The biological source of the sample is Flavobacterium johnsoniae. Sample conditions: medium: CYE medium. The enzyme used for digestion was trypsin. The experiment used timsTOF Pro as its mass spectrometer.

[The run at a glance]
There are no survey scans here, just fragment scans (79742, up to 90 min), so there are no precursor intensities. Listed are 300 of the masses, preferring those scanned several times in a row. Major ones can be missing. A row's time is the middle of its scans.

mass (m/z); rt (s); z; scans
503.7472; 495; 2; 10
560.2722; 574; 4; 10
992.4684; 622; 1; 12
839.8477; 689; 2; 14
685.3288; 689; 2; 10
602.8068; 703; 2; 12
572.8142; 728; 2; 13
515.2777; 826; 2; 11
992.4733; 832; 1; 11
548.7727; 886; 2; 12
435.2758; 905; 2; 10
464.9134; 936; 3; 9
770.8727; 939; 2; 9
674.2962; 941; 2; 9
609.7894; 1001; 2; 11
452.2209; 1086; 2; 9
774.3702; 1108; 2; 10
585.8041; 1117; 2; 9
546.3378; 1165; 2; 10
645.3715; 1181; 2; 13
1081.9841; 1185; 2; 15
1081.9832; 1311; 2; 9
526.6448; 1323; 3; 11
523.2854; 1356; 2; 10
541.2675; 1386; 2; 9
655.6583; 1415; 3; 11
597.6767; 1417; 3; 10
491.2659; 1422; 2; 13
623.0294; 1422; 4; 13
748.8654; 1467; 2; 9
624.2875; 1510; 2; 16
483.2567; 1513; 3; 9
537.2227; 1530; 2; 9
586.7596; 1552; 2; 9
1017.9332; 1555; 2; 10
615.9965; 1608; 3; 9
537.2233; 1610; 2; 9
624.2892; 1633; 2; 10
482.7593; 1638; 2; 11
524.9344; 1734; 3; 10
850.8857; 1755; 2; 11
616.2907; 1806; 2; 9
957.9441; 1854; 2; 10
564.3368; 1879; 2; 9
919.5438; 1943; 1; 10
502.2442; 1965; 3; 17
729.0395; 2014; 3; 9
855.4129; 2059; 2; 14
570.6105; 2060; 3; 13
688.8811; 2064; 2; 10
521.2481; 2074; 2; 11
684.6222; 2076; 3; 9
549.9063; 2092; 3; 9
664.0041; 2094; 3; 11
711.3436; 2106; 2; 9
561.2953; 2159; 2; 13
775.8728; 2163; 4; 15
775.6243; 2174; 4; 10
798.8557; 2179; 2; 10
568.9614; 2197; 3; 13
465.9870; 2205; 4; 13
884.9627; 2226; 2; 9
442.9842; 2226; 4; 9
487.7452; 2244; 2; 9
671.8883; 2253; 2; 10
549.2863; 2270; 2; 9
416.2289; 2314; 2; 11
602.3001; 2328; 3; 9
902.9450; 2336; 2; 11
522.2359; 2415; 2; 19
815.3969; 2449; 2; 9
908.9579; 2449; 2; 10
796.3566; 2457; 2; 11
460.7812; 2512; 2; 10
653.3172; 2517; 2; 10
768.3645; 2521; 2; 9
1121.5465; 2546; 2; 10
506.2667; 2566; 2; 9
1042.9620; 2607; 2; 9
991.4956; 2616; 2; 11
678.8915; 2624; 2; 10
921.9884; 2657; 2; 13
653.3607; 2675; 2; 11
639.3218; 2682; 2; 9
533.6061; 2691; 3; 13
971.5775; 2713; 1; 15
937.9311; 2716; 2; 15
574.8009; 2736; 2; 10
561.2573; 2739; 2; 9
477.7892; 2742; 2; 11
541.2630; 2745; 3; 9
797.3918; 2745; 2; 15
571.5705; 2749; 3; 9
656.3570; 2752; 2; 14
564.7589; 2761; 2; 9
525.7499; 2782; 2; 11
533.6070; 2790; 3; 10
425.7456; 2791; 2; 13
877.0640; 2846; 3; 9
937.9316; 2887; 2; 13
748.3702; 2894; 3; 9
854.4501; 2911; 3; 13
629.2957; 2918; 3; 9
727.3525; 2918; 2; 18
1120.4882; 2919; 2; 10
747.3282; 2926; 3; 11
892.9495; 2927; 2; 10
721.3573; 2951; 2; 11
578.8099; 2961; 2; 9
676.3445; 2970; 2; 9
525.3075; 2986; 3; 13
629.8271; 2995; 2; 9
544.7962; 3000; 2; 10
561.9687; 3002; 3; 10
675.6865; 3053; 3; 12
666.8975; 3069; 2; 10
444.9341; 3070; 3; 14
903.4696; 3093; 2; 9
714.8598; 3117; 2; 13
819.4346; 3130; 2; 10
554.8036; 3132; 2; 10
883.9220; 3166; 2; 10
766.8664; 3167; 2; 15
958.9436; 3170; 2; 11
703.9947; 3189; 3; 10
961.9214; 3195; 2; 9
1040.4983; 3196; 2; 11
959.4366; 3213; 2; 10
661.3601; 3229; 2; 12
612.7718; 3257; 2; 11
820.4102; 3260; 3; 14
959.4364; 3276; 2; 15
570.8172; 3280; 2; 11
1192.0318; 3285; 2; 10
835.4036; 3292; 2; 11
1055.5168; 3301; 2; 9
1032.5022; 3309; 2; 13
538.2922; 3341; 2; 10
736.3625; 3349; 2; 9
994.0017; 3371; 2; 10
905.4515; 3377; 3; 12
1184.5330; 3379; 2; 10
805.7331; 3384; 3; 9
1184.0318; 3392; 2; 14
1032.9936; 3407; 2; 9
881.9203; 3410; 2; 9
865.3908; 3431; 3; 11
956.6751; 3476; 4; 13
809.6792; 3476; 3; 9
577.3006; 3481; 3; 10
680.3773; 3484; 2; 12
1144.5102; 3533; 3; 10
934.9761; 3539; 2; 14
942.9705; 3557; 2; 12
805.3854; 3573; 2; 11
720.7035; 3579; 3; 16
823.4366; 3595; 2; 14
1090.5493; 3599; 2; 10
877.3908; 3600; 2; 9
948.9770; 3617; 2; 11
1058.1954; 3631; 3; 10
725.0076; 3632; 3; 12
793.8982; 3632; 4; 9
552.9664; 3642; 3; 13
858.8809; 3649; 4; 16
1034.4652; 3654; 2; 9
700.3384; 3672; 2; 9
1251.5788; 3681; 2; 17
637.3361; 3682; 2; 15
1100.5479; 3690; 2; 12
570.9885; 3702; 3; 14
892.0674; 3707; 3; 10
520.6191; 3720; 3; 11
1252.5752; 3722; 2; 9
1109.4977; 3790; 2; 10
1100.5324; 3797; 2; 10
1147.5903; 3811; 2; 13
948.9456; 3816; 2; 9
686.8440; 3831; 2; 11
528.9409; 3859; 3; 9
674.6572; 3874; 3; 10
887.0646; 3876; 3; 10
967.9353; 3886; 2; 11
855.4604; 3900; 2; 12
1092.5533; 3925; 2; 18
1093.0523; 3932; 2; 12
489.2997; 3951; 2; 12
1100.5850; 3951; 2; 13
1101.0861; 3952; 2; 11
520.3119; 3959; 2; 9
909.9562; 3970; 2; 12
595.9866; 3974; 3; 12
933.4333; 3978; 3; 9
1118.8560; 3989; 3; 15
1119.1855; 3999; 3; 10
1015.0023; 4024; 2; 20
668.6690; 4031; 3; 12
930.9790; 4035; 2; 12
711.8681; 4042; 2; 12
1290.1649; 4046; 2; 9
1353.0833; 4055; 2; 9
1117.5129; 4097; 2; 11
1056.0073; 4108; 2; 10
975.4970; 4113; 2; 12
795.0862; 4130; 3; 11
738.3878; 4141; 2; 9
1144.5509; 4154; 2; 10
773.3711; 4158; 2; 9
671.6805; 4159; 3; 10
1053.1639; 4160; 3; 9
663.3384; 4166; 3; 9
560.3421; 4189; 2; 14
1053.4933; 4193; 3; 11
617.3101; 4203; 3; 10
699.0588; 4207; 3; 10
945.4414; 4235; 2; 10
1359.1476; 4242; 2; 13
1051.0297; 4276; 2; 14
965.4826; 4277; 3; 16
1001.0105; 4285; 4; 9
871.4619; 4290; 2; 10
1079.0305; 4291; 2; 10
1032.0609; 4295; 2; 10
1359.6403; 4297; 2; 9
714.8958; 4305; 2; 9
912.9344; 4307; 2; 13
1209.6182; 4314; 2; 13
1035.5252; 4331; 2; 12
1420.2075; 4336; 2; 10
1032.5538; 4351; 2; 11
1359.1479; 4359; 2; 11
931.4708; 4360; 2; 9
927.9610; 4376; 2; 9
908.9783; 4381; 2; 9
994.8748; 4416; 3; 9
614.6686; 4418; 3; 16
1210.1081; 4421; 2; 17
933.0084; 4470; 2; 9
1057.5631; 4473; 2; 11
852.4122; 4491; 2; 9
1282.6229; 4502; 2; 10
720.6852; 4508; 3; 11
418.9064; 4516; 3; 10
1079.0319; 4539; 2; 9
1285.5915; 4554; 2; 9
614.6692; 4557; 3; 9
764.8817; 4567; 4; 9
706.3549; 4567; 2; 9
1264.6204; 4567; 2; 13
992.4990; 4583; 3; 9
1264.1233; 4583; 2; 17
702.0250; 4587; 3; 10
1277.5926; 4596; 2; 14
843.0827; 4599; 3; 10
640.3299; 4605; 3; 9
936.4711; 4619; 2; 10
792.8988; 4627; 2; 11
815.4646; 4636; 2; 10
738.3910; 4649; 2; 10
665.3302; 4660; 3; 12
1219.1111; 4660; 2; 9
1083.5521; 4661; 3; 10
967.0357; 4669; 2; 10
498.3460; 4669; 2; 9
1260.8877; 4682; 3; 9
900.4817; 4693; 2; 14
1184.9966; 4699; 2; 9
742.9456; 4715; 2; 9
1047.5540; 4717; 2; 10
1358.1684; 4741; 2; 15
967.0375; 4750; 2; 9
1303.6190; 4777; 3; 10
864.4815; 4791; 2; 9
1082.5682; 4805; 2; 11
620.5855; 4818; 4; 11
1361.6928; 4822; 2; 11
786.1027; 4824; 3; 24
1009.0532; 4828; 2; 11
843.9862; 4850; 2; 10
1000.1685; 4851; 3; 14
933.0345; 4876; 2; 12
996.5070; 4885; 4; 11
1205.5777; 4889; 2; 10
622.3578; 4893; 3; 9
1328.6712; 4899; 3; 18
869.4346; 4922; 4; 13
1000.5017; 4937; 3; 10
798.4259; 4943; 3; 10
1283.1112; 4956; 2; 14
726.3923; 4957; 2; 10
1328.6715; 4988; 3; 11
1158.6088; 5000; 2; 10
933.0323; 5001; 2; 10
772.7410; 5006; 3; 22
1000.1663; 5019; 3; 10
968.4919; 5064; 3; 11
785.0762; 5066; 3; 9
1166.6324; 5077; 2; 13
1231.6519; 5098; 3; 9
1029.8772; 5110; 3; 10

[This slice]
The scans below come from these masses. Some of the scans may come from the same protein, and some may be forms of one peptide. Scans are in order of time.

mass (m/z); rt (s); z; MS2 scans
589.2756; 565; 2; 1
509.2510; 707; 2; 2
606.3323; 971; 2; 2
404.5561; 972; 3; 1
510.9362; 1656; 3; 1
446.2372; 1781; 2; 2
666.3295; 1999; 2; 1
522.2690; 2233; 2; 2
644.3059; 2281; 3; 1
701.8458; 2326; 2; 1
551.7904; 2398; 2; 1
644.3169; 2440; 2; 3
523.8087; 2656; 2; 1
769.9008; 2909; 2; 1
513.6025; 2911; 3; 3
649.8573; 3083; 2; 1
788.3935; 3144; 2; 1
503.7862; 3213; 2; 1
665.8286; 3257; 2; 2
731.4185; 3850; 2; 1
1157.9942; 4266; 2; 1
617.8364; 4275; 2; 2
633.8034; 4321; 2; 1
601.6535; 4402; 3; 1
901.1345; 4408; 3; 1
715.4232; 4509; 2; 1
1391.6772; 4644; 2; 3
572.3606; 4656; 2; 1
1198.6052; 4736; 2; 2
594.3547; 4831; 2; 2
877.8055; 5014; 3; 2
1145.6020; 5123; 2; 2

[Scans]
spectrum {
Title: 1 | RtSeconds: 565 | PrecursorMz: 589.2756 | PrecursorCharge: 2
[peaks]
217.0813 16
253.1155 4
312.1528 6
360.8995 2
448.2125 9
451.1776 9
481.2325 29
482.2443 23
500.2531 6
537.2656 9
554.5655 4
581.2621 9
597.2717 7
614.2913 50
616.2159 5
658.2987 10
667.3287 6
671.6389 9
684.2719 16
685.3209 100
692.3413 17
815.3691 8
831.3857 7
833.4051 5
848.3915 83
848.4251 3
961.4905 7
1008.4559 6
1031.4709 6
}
Ions assigned:
y4	500.2531
y5	614.2913
y6	685.3209
y7	848.3915
y8	961.4905
y8++	481.2325
b2	217.0813
y4-H2O	482.2443
y5-NH3	597.2717
y6-H2O	667.3287
b3-H2O	312.1528
Proposed peptide: SEIYANN[+0.9840]THK
Confidence in the match: 70%
Next best: SEIYAN[+0.9840]NTHK [20%]
From: Phosphate acetyltransferase (SAMN05444388_10446, A0A1M5M4L0)

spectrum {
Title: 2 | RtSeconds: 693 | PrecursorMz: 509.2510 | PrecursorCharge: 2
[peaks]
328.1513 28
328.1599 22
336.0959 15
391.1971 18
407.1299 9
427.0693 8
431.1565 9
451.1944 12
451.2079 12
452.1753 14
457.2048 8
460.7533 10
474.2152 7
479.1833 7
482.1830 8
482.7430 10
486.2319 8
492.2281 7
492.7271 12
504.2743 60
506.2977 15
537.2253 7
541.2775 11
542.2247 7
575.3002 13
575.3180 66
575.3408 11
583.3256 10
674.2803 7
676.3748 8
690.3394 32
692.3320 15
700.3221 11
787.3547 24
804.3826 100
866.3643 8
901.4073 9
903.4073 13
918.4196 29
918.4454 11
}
Ions assigned:
y3	391.1971
y4	504.2743
y5	575.3180
y6	690.3394
y7	804.3826
y8	918.4196
b3	328.1599
y7-NH3	787.3547
y8-NH3	901.4073
y8-NH3++	451.2079
Proposed peptide: VNNDALSER
Confidence in the match: 99%
Next best: none close
From: Phosphate acetyltransferase (SAMN05444388_10446, A0A1M5M4L0)

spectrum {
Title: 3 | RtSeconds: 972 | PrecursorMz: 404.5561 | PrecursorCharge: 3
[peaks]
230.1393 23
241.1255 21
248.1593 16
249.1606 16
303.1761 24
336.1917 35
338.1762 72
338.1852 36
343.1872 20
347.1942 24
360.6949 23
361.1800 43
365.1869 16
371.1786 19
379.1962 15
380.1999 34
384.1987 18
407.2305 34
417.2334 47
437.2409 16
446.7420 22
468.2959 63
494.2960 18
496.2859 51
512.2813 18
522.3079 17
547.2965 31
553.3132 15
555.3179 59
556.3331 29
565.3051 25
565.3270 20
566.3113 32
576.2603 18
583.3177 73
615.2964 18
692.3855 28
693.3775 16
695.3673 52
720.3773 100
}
Ions assigned:
y2	248.1593
y3	379.1962
b4	496.2859
b5	583.3177
b6	720.3773
b6++	360.6949
b7++	417.2334
b5-H2O	565.3051
a6	692.3855
Proposed peptide: REPISHIMTK
Confidence in the match: 99%
Next best: none close
From: CBS domain-containing protein (SAMN05444388_101878, A0A1M5HIM7)

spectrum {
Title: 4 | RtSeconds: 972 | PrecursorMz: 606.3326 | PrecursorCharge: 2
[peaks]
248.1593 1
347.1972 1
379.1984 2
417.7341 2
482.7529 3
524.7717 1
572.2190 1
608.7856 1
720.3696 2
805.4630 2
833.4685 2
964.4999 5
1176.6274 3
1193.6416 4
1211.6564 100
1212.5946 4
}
Same neutral mass as scan 3, at another charge and at about the same time. Recurring here: that scan's b6, y2 and y3.
Ions assigned:
y2	248.1593
y3	379.1984
b6	720.3696
b7	833.4685
b8	964.4999
b8++	482.7529
a7	805.4630
parent	1211.6564
Proposed peptide: REPISHIMTK
Confidence in the match: 90%
Next best: none close
From: CBS domain-containing protein (SAMN05444388_101878, A0A1M5HIM7)

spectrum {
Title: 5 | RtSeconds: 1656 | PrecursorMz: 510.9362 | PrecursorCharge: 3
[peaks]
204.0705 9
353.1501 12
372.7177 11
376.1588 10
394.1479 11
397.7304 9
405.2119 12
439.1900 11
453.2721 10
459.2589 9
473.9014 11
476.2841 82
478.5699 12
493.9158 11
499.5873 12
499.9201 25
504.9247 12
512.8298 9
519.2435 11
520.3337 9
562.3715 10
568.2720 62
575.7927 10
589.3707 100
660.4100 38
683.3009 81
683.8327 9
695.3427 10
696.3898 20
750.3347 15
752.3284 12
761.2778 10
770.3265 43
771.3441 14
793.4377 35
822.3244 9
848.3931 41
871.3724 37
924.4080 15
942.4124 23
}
Ions assigned:
y4	405.2119
y5	568.2720
y6	683.3009
y7	770.3265
y8	871.3724
y9	942.4124
b4	476.2841
b5	589.3707
b6	660.4100
y7-H2O	752.3284
y9-H2O	924.4080
y10-H2O++	519.2435
b4-NH3	459.2589
b7-NH3++	372.7177
b13-H2O++	683.8327
parent-H2O+++	504.9247
Proposed peptide: KAIYIATSDYNSGK
Confidence in the match: 90%
Next best: none close
From: Phosphate acetyltransferase (SAMN05444388_10446, A0A1M5M4L0)

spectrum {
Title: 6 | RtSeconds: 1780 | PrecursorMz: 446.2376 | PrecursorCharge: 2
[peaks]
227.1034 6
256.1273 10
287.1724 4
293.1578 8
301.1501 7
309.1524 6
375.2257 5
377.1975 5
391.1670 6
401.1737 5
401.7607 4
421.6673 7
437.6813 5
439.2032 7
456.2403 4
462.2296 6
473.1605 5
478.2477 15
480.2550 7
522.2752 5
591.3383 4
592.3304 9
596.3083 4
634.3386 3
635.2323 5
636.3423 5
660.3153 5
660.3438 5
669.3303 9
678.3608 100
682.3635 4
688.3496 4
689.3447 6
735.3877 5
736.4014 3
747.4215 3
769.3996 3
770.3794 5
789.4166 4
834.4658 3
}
Ions assigned:
y3	377.1975
y4	478.2477
y5	591.3383
y6	678.3608
b3	301.1501
y6-H2O	660.3438
Proposed peptide: NVSITMAR
Confidence in the match: 99%
Next best: none close
From: Phosphate acetyltransferase (SAMN05444388_10446, A0A1M5M4L0)

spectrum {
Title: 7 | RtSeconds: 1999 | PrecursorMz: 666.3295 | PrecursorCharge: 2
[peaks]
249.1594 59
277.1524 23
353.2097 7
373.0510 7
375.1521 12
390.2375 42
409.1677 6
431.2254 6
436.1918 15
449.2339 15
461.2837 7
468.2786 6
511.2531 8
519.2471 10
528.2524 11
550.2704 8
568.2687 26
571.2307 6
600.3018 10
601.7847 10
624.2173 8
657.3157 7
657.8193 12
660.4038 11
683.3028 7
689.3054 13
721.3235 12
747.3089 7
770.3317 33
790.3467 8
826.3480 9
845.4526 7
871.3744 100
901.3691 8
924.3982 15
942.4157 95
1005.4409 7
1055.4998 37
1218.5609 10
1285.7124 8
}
Against scan 5, this peptide measures about 199.14 Da lighter. The peaks in common include that scan's y5, y6, y7, y8 and y9. Shifted by that mass: that scan's b5 to 390.2375 (b3 here).
Ions assigned:
y5	568.2687
y6	683.3028
y7	770.3317
y8	871.3744
y8++	436.1918
y9	942.4157
y10	1055.4998
y10++	528.2524
y11	1218.5609
b2	277.1524
b3	390.2375
y9-H2O	924.3982
y10-H2O++	519.2471
a2	249.1594
parent-H2O++	657.3157
parent-NH3++	657.8193
internal ATSD	375.1521
Proposed peptide: IYIATSDYNSGK
Confidence in the match: 99%
Next best: none close
From: Phosphate acetyltransferase (SAMN05444388_10446, A0A1M5M4L0)

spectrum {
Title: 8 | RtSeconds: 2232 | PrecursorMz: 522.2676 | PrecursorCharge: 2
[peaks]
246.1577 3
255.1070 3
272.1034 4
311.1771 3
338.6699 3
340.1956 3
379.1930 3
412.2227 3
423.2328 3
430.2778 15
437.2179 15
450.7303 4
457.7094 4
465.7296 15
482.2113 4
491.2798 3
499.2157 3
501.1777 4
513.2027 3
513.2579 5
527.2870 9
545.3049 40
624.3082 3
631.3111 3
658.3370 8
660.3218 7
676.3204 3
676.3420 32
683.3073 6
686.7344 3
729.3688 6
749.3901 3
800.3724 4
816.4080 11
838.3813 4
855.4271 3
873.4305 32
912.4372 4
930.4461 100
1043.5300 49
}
Ions assigned: nothing assigned
Proposed peptide: no confident match

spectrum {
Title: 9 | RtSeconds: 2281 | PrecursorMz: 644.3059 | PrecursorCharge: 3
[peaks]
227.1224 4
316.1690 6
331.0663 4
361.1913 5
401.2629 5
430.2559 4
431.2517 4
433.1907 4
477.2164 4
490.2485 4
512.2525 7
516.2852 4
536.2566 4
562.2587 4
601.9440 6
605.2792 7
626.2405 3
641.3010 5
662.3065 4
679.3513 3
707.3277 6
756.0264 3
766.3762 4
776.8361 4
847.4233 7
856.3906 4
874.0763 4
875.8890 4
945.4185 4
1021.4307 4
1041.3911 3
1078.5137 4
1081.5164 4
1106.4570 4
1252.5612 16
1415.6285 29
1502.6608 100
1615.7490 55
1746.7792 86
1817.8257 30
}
Ions assigned:
y4	490.2485
y5	605.2792
y6	662.3065
y8	847.4233
y11	1078.5137
y13	1252.5612
y14	1415.6285
y15	1502.6608
y16	1615.7490
y17	1746.7792
y18	1817.8257
b3	316.1690
b5	516.2852
b6	679.3513
b7	766.3762
b16-H2O++	776.8361
Proposed peptide: IAMLSYSSGSSGKGDEVDK
Confidence in the match: 99%
Next best: none close
From: Phosphate acetyltransferase (SAMN05444388_10446, A0A1M5M4L0)

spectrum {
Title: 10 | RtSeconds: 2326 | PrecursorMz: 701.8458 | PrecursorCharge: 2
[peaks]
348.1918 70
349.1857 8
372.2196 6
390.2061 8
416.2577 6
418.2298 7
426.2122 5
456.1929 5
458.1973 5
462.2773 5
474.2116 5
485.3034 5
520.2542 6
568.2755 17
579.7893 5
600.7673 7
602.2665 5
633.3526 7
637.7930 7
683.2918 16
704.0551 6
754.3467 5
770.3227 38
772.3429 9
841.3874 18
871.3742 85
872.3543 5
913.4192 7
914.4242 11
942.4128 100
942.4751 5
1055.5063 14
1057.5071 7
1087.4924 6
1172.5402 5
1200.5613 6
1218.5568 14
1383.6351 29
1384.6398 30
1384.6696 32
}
Against scan 7, the neutral mass is about 71.03 Da heavier. The peaks in common include scan 7's y5, y6, y7, y8, y9, y10 and y11. Moved by the same mass: scan 7's b2 to 348.1918 (b3 here).
Ions assigned:
y5	568.2755
y6	683.2918
y7	770.3227
y8	871.3742
y9	942.4128
y10	1055.5063
y11	1218.5568
b3	348.1918
b6	633.3526
y11-H2O	1200.5613
y11-H2O++	600.7673
Proposed peptide: AIYIATSDYNSGK
Confidence in the match: 99%
Next best: none close
From: Phosphate acetyltransferase (SAMN05444388_10446, A0A1M5M4L0)

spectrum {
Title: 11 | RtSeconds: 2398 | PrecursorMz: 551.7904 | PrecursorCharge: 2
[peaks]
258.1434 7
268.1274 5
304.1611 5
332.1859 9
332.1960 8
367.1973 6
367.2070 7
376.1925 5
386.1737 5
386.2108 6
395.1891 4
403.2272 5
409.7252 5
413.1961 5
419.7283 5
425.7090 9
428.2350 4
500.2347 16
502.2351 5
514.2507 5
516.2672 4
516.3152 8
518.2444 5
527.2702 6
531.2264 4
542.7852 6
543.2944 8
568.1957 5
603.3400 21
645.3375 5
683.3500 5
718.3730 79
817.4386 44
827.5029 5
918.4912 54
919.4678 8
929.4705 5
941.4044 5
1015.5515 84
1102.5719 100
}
Ions assigned:
y3	332.1960
y4	403.2272
y5	516.3152
y6	603.3400
y7	718.3730
y8	817.4386
y9	918.4912
y10	1015.5515
b5	500.2347
y4-NH3	386.2108
b3-H2O	268.1274
b4-H2O	367.1973
a3	258.1434
parent-H2O++	542.7852
parent	1102.5719
Proposed peptide: SPTVDSIAGQK
Confidence in the match: 99%
Next best: none close
From: GldL (gldL, Q5EGM4)

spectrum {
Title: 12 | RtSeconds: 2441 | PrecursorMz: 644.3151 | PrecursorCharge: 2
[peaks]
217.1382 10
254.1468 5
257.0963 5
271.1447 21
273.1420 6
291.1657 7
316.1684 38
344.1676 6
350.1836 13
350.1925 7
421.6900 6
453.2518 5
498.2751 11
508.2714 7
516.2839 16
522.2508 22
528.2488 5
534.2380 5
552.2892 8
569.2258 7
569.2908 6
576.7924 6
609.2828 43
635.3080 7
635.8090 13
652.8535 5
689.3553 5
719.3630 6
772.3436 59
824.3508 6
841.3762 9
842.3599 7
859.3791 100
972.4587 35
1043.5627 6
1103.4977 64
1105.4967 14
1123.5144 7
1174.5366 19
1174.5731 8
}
Compared with scan 9, the neutral mass is about 643.28 Da lighter. Shared peaks include that scan's b3 and b5. Moved by the same mass: that scan's y13 to 609.2828 (y7 here), y14 to 772.3436 (y8 here), y15 to 859.3791 (y9 here), y16 to 972.4587 (y10 here), y17 to 1103.4977 (y11 here).
Ions assigned:
y3	291.1657
y6	522.2508
y7	609.2828
y8	772.3436
y9	859.3791
y10	972.4587
y11	1103.4977
y12	1174.5366
b3	316.1684
b5	516.2839
b5-H2O	498.2751
b12-H2O	1123.5144
parent-H2O++	635.3080
Proposed peptide: IAMLSYSSGSSGK
Confidence in the match: 99%
Next best: none close
From: Phosphate acetyltransferase (SAMN05444388_10446, A0A1M5M4L0)

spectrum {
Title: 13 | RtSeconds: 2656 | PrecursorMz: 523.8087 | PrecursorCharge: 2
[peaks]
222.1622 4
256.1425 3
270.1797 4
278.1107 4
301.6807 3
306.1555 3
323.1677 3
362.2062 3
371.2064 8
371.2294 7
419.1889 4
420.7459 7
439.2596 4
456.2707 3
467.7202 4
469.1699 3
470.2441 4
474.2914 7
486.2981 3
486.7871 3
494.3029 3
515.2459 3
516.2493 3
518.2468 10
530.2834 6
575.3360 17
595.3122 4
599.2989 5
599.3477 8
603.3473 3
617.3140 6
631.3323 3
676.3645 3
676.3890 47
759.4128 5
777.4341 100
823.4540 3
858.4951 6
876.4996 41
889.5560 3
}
Ions assigned:
y4	474.2914
y5	575.3360
y6	676.3890
y7	777.4341
y8	876.4996
b3	270.1797
b4	371.2294
y7-H2O	759.4128
y8-H2O	858.4951
y9-H2O++	486.2981
y9-NH3++	486.7871
Proposed peptide: GIVTTTDVIK
Confidence in the match: 99%
Next best: none close
From: CBS domain-containing protein (SAMN05444388_101878, A0A1M5HIM7)

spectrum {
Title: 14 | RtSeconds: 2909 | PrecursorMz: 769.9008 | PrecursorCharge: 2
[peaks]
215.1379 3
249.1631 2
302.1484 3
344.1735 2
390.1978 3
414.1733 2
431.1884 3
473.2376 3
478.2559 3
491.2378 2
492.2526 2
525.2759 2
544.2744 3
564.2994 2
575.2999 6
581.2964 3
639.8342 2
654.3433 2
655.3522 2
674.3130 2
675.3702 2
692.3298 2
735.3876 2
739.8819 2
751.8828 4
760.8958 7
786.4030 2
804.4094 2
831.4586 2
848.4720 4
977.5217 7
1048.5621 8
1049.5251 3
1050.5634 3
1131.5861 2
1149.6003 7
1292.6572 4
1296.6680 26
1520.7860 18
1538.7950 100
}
Ions assigned:
y4	478.2559
y6	735.3876
y7	848.4720
y8	977.5217
y9	1048.5621
y10	1149.6003
y10++	575.2999
y11	1296.6680
b3	390.1978
b7	804.4094
y7-NH3	831.4586
y10-H2O	1131.5861
y11-H2O++	639.8342
b4-H2O	473.2376
b5-H2O	544.2744
b7-H2O	786.4030
a2	215.1379
parent-H2O++	760.8958
parent	1538.7950
Proposed peptide: EIFTAELEKTETK
Confidence in the match: 99%
Next best: none close
From: DNA polymerase I (polA, A5FJH6)

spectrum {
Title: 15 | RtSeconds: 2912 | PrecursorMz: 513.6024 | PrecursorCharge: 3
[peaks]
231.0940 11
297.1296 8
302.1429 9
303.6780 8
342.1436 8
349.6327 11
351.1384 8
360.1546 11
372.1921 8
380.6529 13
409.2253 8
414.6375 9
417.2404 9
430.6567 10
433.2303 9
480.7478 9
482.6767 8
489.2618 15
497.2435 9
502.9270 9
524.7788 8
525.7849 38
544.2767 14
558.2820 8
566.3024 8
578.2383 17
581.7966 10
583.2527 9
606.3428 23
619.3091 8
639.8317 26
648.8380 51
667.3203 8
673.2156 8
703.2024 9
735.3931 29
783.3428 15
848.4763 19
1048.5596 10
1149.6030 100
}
Same neutral mass as scan 14, at another charge and at about the same time. Shared peaks include that scan's y6, y7, y9 and y10.
Ions assigned:
y5	606.3428
y5++	303.6780
y6	735.3931
y7	848.4763
y8++	489.2618
y9	1048.5596
y9++	524.7788
y10	1149.6030
y11++	648.8380
b10++	581.7966
y8-NH3++	480.7478
y10-H2O++	566.3024
y11-H2O++	639.8317
b3-H2O	372.1921
b5-H2O	544.2767
Proposed peptide: EIFTAELEKTETK
Confidence in the match: 99%
Next best: none close
From: DNA polymerase I (polA, A5FJH6)

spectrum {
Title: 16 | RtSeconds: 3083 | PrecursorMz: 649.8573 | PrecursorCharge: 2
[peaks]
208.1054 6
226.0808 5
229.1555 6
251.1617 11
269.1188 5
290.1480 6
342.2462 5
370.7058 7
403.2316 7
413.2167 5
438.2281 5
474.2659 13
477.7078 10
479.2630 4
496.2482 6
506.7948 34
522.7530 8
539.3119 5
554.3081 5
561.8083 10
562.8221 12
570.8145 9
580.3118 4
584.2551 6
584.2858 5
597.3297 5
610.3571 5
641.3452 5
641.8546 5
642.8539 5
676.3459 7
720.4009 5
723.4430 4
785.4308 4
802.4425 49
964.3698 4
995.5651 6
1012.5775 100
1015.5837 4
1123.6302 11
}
Ions assigned:
y2	290.1480
y3	403.2316
y4	474.2659
y7	802.4425
y9	1012.5775
y9++	506.7948
y10++	570.8145
y7-NH3	785.4308
y9-NH3	995.5651
y10-NH3	1123.6302
y10-H2O++	561.8083
b5-H2O	479.2630
b6-H2O	580.3118
parent-NH3++	641.3452
internal PITNLA	610.3571
Proposed peptide: ASQPITNLALDR
Confidence in the match: 99%
Next best: none close
From: Predicted DNA-binding transcriptional regulator YafY, contains an HTH and WYL domains (SAMN05444388_102307, A0A1M5IZ12)

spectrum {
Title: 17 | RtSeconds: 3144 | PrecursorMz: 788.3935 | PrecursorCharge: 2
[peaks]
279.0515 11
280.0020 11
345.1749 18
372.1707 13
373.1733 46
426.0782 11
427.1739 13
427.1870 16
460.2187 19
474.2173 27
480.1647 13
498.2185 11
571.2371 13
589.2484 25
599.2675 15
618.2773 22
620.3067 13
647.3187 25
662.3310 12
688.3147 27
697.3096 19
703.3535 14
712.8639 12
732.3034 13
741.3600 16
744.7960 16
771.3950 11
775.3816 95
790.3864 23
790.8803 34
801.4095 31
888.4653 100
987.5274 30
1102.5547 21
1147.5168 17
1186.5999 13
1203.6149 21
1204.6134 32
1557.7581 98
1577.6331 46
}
Ions assigned:
y5	647.3187
y6	775.3816
y7	888.4653
y8	987.5274
y9	1102.5547
y10	1203.6149
b4	373.1733
b5	474.2173
b6	589.2484
b7	688.3147
b8	801.4095
y10-NH3	1186.5999
b6-H2O	571.2371
a4	345.1749
y10 M+1	1204.6134
Proposed peptide: ATAETDVIQEEIEK
Confidence in the match: 90%
Next best: none close
From: Uncharacterized protein (SAMN05444388_111106, A0A1M5TG64)

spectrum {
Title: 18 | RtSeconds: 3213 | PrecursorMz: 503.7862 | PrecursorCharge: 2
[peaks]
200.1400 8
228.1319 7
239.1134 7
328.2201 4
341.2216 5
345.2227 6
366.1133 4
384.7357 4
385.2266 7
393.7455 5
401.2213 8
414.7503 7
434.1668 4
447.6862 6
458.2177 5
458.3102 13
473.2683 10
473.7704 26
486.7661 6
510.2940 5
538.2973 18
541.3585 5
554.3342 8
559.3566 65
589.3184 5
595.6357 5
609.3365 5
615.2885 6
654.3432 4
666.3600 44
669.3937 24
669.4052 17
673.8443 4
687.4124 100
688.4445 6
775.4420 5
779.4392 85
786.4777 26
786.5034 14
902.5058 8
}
Ions assigned:
y3	345.2227
y4	458.3102
y5	559.3566
y6	687.4124
y7	786.4777
y7++	393.7455
b7	775.4420
y6-H2O	669.4052
y7-H2O++	384.7357
y7-NH3++	385.2266
Proposed peptide: GYVQTILGR
Confidence in the match: 99%
Next best: none close
From: DNA polymerase I (polA, A5FJH6)

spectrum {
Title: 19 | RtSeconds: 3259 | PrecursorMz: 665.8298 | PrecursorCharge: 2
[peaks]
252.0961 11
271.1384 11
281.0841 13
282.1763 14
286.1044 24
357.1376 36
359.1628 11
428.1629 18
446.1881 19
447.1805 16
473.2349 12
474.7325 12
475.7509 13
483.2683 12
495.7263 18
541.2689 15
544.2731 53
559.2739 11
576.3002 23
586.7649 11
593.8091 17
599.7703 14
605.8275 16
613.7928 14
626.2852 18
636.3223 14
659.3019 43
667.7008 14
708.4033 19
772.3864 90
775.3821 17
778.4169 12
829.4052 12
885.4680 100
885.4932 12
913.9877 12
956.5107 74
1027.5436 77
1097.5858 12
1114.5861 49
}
Ions assigned:
y3	473.2349
y4	544.2731
y5	659.3019
y6	772.3864
y7	885.4680
y8	956.5107
y9	1027.5436
y10	1114.5861
b5	446.1881
b6	559.2739
y11-NH3++	613.7928
b3-H2O	286.1044
b4-H2O	357.1376
b6-H2O	541.2689
Proposed peptide: SESAALIDAYYK
Confidence in the match: 99%
Next best: none close
From: DNA polymerase I (polA, A5FJH6)

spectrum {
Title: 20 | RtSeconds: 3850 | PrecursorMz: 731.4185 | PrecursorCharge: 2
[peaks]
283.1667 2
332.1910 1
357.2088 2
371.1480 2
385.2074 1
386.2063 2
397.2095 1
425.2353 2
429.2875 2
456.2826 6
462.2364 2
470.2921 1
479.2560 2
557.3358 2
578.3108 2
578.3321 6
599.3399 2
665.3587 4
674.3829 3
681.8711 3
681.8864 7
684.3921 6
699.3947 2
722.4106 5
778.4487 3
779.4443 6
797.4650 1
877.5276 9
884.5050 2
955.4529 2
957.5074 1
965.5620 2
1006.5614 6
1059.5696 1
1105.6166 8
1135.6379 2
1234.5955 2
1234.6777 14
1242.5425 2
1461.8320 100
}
Ions assigned:
y3	332.1910
y4	479.2560
y5	578.3321
y6	665.3587
y7	778.4487
y8	877.5276
y9	1006.5614
y10	1105.6166
y11	1234.6777
y12++	681.8864
b3	357.2088
b4	456.2826
b6	684.3921
b7	797.4650
b8	884.5050
y4-NH3	462.2364
b9-H2O	965.5620
parent-H2O++	722.4106
parent	1461.8320
Proposed peptide: VKEVEVLSVFANK
Confidence in the match: 99%
Next best: none close
From: Phosphate acetyltransferase (SAMN05444388_10446, A0A1M5M4L0)

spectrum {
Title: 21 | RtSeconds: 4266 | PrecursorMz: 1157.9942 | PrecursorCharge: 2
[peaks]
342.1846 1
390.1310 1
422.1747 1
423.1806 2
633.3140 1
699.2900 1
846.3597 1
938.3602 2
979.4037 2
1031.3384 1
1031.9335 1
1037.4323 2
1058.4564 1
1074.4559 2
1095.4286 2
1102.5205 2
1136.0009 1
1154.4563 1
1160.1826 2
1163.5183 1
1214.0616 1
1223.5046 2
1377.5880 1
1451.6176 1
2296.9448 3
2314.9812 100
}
Ions assigned:
y3	422.1747
y7	938.3602
y8	1037.4323
y10	1223.5046
y12	1451.6176
b9	979.4037
b11	1163.5183
b7-H2O	699.2900
b8-H2O	846.3597
b10-H2O	1074.4559
parent	2314.9812
Proposed peptide: IGSETNDFDIADVC[+57.0215]NEIC[+57.0215]DK
Confidence in the match: 90%
Next best: none close
From: Nucleoside triphosphate pyrophosphohydrolase (BKM63_13590, A0A1J7CJQ9)

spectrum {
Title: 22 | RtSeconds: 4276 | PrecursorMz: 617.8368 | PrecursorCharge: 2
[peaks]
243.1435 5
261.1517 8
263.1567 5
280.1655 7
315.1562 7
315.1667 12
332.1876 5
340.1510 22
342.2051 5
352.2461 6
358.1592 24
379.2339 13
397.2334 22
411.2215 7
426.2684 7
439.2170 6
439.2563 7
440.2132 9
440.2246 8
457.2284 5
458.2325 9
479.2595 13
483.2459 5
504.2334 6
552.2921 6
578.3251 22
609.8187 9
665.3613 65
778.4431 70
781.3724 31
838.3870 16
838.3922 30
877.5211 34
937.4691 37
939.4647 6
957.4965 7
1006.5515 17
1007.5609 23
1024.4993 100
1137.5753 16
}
Against scan 20, this peptide measures about 227.16 Da lighter. Shared peaks include scan 20's y3, y4, y5, y6, y7, y8 and y9. Shifted by that mass: that scan's b6 to 457.2284 (b4 here).
Ions assigned:
y2	261.1517
y3	332.1876
y4	479.2595
y5	578.3251
y6	665.3613
y7	778.4431
y8	877.5211
y8++	439.2563
y9	1006.5515
b3	358.1592
b4	457.2284
y2-H2O	243.1435
y3-NH3	315.1667
b3-H2O	340.1510
b4-H2O	439.2170
b5-H2O	552.2921
Proposed peptide: EVEVLSVFANK
Confidence in the match: 99%
Next best: none close
From: Phosphate acetyltransferase (SAMN05444388_10446, A0A1M5M4L0)

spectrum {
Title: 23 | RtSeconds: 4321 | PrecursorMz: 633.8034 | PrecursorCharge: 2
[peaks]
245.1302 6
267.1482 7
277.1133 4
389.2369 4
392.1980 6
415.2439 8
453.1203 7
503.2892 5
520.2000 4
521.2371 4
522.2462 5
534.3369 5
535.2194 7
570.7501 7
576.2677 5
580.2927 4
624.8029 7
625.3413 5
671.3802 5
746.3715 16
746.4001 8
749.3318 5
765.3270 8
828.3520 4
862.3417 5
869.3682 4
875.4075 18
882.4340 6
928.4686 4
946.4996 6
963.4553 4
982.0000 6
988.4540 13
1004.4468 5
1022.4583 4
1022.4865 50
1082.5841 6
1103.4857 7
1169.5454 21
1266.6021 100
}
Ions assigned:
y3	389.2369
y4	503.2892
y6	746.3715
y7	875.4075
y8	1022.4865
y9	1169.5454
b2	245.1302
b3	392.1980
b4	521.2371
y9-H2O++	576.2677
b9-NH3	1103.4857
parent-H2O++	624.8029
parent	1266.6021
Proposed peptide: PFFENENIEK
Confidence in the match: 99%
Next best: none close
From: DNA polymerase I (polA, A5FJH6)

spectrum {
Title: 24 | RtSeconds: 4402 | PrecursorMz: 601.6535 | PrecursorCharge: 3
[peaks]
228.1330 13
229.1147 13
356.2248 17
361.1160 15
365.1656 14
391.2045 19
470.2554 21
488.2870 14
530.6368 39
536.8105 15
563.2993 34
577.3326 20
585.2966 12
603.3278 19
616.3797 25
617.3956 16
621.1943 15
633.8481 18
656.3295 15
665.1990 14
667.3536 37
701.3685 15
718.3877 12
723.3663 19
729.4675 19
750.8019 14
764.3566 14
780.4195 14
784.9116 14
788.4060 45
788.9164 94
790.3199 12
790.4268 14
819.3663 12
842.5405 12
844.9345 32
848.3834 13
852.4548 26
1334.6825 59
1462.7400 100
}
Ions assigned:
y5	616.3797
y6	729.4675
y7	842.5405
y11++	667.3536
y12	1462.7400
y13++	788.4060
y14++	852.4548
b2	228.1330
b4	470.2554
y12-NH3++	723.3663
internal MND	361.1160
Proposed peptide: VQIEMMNDILNQVKK
Confidence in the match: 99%
Next best: none close
From: Uncharacterized membrane protein (SAMN05444388_105252, A0A1M5P6I6)

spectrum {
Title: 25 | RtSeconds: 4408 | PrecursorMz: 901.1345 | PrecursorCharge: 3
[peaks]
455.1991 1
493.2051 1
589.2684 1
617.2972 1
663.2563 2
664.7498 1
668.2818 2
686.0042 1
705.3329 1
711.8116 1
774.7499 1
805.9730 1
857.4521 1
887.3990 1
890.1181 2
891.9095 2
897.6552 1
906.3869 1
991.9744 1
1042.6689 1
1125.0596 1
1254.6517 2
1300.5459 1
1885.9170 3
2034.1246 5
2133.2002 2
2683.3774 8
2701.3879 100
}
Ions assigned:
y9	1042.6689
y14++	805.9730
y19	2034.1246
y20	2133.2002
b7	668.2818
b19	1885.9170
b20++	991.9744
parent	2701.3879
Proposed peptide: GHADGMVSGAAHTTQHTILPALQFIK
Confidence in the match: 60%
Next best: something else [40%]
From: Phosphate acetyltransferase (SAMN05444388_10446, A0A1M5M4L0), if the peptide is right

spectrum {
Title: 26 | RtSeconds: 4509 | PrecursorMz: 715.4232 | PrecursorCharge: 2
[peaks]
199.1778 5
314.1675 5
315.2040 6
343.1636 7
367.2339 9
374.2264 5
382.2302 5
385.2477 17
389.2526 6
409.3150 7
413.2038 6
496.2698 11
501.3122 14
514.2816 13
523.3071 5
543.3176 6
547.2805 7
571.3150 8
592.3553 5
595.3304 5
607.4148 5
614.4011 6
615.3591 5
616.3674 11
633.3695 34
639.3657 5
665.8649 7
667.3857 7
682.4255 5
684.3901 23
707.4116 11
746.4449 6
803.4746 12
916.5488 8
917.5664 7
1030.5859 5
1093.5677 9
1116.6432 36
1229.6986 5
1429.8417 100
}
Ions assigned:
y3	389.2526
y5	633.3695
y6	746.4449
y7	803.4746
y8	916.5488
y9++	523.3071
y10	1116.6432
y11++	615.3591
b4	385.2477
b5	514.2816
b7	684.3901
b4-H2O	367.2339
b5-H2O	496.2698
parent	1429.8417
internal LAE	314.1675
Proposed peptide: SLLAELGLPFKKN
Confidence in the match: 99%
Next best: none close
From: Large ribosomal subunit protein uL5 (rplE, A5FMY8)

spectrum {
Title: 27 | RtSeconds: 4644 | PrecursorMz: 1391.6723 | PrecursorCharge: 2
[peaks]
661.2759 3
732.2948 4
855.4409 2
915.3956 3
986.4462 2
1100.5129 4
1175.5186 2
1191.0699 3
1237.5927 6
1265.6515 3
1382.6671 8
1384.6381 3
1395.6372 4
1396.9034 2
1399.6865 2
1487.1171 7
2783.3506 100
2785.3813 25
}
Ions assigned:
y11	1237.5927
y12	1384.6381
y15++	855.4409
b9	915.3956
parent-H2O++	1382.6671
Proposed peptide: MPDSEVAGQASVLIFPDLNTGN[+0.9840]NTYK
Confidence in the match: 15%
Next best: MPDSEVAGQASVLIFPDLNTGNN[+0.9840]TYK [15%]; MPDSEVAGQASVLIFPDLN[+0.9840]TGNNTYK [15%]; something else [55%]
From: Phosphate acetyltransferase (SAMN05444388_10446, A0A1M5M4L0), if the peptide is right

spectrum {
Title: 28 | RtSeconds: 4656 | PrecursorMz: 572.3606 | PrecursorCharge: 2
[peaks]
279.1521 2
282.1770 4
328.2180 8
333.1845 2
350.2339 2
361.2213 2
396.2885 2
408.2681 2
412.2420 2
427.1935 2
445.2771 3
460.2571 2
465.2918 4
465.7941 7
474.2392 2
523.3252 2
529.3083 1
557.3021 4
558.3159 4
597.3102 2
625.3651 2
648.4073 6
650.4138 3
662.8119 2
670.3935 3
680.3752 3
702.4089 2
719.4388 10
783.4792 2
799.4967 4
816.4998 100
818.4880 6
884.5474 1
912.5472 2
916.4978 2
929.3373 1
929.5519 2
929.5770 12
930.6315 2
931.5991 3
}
Ions assigned:
y5	648.4073
y6	719.4388
y7	816.4998
y8	929.5770
y8++	465.2918
b3	328.2180
y6-NH3	702.4089
y8-NH3	912.5472
internal LPA	282.1770
internal PALQF	557.3021
internal PALQFI	670.3935
Proposed peptide: TILPALQFIK
Confidence in the match: 80%
Next best: something else [20%]
From: Phosphate acetyltransferase (SAMN05444388_10446, A0A1M5M4L0), if the peptide is right

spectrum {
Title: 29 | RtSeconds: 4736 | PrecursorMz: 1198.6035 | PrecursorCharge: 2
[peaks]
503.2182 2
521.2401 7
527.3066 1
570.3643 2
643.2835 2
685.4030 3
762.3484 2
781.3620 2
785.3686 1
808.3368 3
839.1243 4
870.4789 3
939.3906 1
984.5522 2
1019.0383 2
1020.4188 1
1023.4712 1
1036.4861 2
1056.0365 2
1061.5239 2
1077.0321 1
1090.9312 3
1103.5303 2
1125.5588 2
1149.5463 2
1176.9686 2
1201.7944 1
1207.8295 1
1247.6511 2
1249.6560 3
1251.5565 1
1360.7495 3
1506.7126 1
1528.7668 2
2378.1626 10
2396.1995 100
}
Ions assigned:
y5	570.3643
y8	870.4789
y11	1247.6511
y12	1360.7495
b5	521.2401
b8	808.3368
b11	1149.5463
b5-H2O	503.2182
parent	2396.1995
Proposed peptide: TGQYATGEEVLTYLANDNPIVK
Confidence in the match: 90%
Next best: none close
From: DNA polymerase I (polA, A5FJH6)

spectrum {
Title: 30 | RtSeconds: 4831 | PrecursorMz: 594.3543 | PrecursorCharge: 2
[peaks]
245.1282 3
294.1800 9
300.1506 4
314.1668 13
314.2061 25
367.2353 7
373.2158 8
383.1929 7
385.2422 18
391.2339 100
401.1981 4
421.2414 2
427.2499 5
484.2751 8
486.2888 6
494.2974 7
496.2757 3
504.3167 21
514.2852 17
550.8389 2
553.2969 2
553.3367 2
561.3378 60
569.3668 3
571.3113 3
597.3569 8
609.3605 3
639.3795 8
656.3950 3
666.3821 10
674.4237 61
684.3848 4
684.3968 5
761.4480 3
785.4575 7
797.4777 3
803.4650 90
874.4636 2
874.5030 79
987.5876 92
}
Compared with scan 26, this peptide measures about 242.14 Da lighter. Shared peaks include that scan's b4, b5 and b7. Moved by the same mass: that scan's y5 to 391.2339 (y3 here), y6 to 504.3167 (y4 here), y7 to 561.3378 (y5 here), y8 to 674.4237 (y6 here), y10 to 874.5030 (y8 here).
Ions assigned:
y2	294.1800
y3	391.2339
y4	504.3167
y5	561.3378
y6	674.4237
y7	803.4650
y8	874.5030
y9	987.5876
y9++	494.2974
y10++	550.8389
b3	314.2061
b4	385.2422
b5	514.2852
b7	684.3968
b8	797.4777
y7-H2O	785.4575
b4-H2O	367.2353
b5-H2O	496.2757
b6-H2O	609.3605
b7-H2O	666.3821
a5	486.2888
a7	656.3950
internal PF	245.1282
Proposed peptide: SLLAELGLPFK
Confidence in the match: 99%
Next best: none close
From: Large ribosomal subunit protein uL5 (rplE, A5FMY8)

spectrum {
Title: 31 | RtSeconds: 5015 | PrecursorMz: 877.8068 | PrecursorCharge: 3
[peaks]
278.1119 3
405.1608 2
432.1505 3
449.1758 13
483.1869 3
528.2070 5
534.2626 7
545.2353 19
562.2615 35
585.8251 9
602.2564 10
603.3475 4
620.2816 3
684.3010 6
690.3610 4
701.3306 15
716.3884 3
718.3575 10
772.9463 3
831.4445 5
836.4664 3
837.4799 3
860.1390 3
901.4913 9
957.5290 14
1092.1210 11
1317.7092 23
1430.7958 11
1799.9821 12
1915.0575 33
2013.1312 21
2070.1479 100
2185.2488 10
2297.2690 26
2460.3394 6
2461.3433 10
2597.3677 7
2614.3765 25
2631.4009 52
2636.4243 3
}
Ions assigned:
y5	603.3475
y10++	585.8251
y11	1317.7092
y12	1430.7958
y14++	836.4664
y16++	957.5290
y17	2013.1312
y18	2070.1479
y19++	1092.1210
y20	2297.2690
y21	2460.3394
b4	449.1758
b5	562.2615
b7	718.3575
b8	831.4445
b4-NH3	432.1505
b5-NH3	545.2353
b6-NH3	602.2564
b7-NH3	701.3306
a7	690.3610
parent	2631.4009
internal NY	278.1119
y21 M+1	2461.3433
Proposed peptide: GNYNLGVLEQIIFPEIDIDKVNK
Confidence in the match: 99%
Next best: none close
From: Large ribosomal subunit protein uL5 (rplE, A5FMY8)

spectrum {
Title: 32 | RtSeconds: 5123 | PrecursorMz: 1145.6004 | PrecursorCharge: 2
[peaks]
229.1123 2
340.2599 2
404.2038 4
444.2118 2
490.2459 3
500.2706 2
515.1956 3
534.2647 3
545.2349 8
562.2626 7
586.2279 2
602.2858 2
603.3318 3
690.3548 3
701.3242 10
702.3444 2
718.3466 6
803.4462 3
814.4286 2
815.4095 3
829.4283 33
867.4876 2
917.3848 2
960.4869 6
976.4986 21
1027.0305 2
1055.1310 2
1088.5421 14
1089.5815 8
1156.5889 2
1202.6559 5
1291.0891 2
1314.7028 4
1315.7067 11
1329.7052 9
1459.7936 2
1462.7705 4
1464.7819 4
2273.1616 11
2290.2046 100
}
Against scan 31, the neutral mass is about 341.21 Da lighter. Shared peaks include scan 31's b5 and b7. Shifted by that mass: scan 31's y11 to 976.4986 (y8 here), y12 to 1089.5815 (y9 here).
Ions assigned:
y4	490.2459
y5	603.3318
y7	829.4283
y8	976.4986
y9	1089.5815
y10	1202.6559
y12	1459.7936
b5	562.2626
b7	718.3466
b9	960.4869
b10	1088.5421
b12	1314.7028
b5-NH3	545.2349
b7-NH3	701.3242
a5	534.2647
a7	690.3548
parent	2290.2046
Proposed peptide: GNYNLGVLEQIIFPEIDIDK
Confidence in the match: 99%
Next best: none close
From: Large ribosomal subunit protein uL5 (rplE, A5FMY8)

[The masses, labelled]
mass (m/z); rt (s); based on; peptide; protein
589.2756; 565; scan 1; SEIYANN[+0.9840]THK (site uncertain); Phosphate acetyltransferase (A0A1M5M4L0)
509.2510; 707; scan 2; VNNDALSER; Phosphate acetyltransferase (A0A1M5M4L0)
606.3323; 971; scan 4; REPISHIMTK; CBS domain-containing protein (A0A1M5HIM7)
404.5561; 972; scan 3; REPISHIMTK; CBS domain-containing protein (A0A1M5HIM7)
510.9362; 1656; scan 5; KAIYIATSDYNSGK; Phosphate acetyltransferase (A0A1M5M4L0)
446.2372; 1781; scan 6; NVSITMAR; Phosphate acetyltransferase (A0A1M5M4L0)
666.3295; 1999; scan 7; IYIATSDYNSGK; Phosphate acetyltransferase (A0A1M5M4L0)
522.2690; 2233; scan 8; unlabelled; -
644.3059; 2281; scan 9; IAMLSYSSGSSGKGDEVDK; Phosphate acetyltransferase (A0A1M5M4L0)
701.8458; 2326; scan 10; AIYIATSDYNSGK; Phosphate acetyltransferase (A0A1M5M4L0)
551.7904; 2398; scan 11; SPTVDSIAGQK; gldL
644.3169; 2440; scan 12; IAMLSYSSGSSGK; Phosphate acetyltransferase (A0A1M5M4L0)
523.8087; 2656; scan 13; GIVTTTDVIK; CBS domain-containing protein (A0A1M5HIM7)
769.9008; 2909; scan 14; EIFTAELEKTETK; polA
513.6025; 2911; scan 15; EIFTAELEKTETK; polA
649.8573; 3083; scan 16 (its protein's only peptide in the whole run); ASQPITNLALDR; Predicted DNA-binding transcriptional regulator YafY, contains an HTH and WYL domains (A0A1M5IZ12) (rests on one peptide)
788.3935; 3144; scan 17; ATAETDVIQEEIEK; Uncharacterized protein (A0A1M5TG64)
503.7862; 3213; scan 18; GYVQTILGR; polA
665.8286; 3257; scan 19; SESAALIDAYYK; polA
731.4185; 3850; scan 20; VKEVEVLSVFANK; Phosphate acetyltransferase (A0A1M5M4L0)
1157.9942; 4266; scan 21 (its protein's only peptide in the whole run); IGSETNDFDIADVC[+57.0215]NEIC[+57.0215]DK; Nucleoside triphosphate pyrophosphohydrolase (A0A1J7CJQ9) (rests on one peptide)
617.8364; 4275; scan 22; EVEVLSVFANK; Phosphate acetyltransferase (A0A1M5M4L0)
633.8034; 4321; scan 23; PFFENENIEK; polA
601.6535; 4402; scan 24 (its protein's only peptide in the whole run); VQIEMMNDILNQVKK; Uncharacterized membrane protein (A0A1M5P6I6) (rests on one peptide)
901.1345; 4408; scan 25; GHADGMVSGAAHTTQHTILPALQFIK (uncertain); Phosphate acetyltransferase (A0A1M5M4L0), if the peptide is right
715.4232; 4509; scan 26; SLLAELGLPFKKN; rplE
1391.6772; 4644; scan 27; MPDSEVAGQASVLIFPDLNTGN[+0.9840]NTYK (only a guess); Phosphate acetyltransferase (A0A1M5M4L0), if the peptide is right
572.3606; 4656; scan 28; TILPALQFIK (uncertain); Phosphate acetyltransferase (A0A1M5M4L0), if the peptide is right
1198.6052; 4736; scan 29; TGQYATGEEVLTYLANDNPIVK; polA
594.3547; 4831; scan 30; SLLAELGLPFK; rplE
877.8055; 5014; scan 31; GNYNLGVLEQIIFPEIDIDKVNK; rplE
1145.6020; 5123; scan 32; GNYNLGVLEQIIFPEIDIDK; rplE

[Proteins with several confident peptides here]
- Scans 1, 2, 5, 6, 7, 9, 10, 12, 20 and 22: 10 peptides of Phosphate acetyltransferase (SAMN05444388_10446, A0A1M5M4L0). These scans cover residues 3-16, 164-176, 330-339, 351-359, 464-471 and 570-588 of its 697 residues. Scans 25, 27 and 28 may belong here too.
- Scans 3, 4 and 13: 2 peptides of CBS domain-containing protein (SAMN05444388_101878, A0A1M5HIM7). These scans cover residues 4-13 and 123-132 of its 139 residues.
- Scans 14, 15, 18, 19, 23 and 29: 5 peptides of DNA polymerase I (polA, A5FJH6). These scans cover residues 426-435, 529-541, 624-645, 803-814 and 834-842 of its 949 residues.
- Scans 26, 30, 31 and 32: 4 peptides of Large ribosomal subunit protein uL5 (rplE, A5FMY8). These scans cover residues 129-151 and 171-183 of its 183 residues.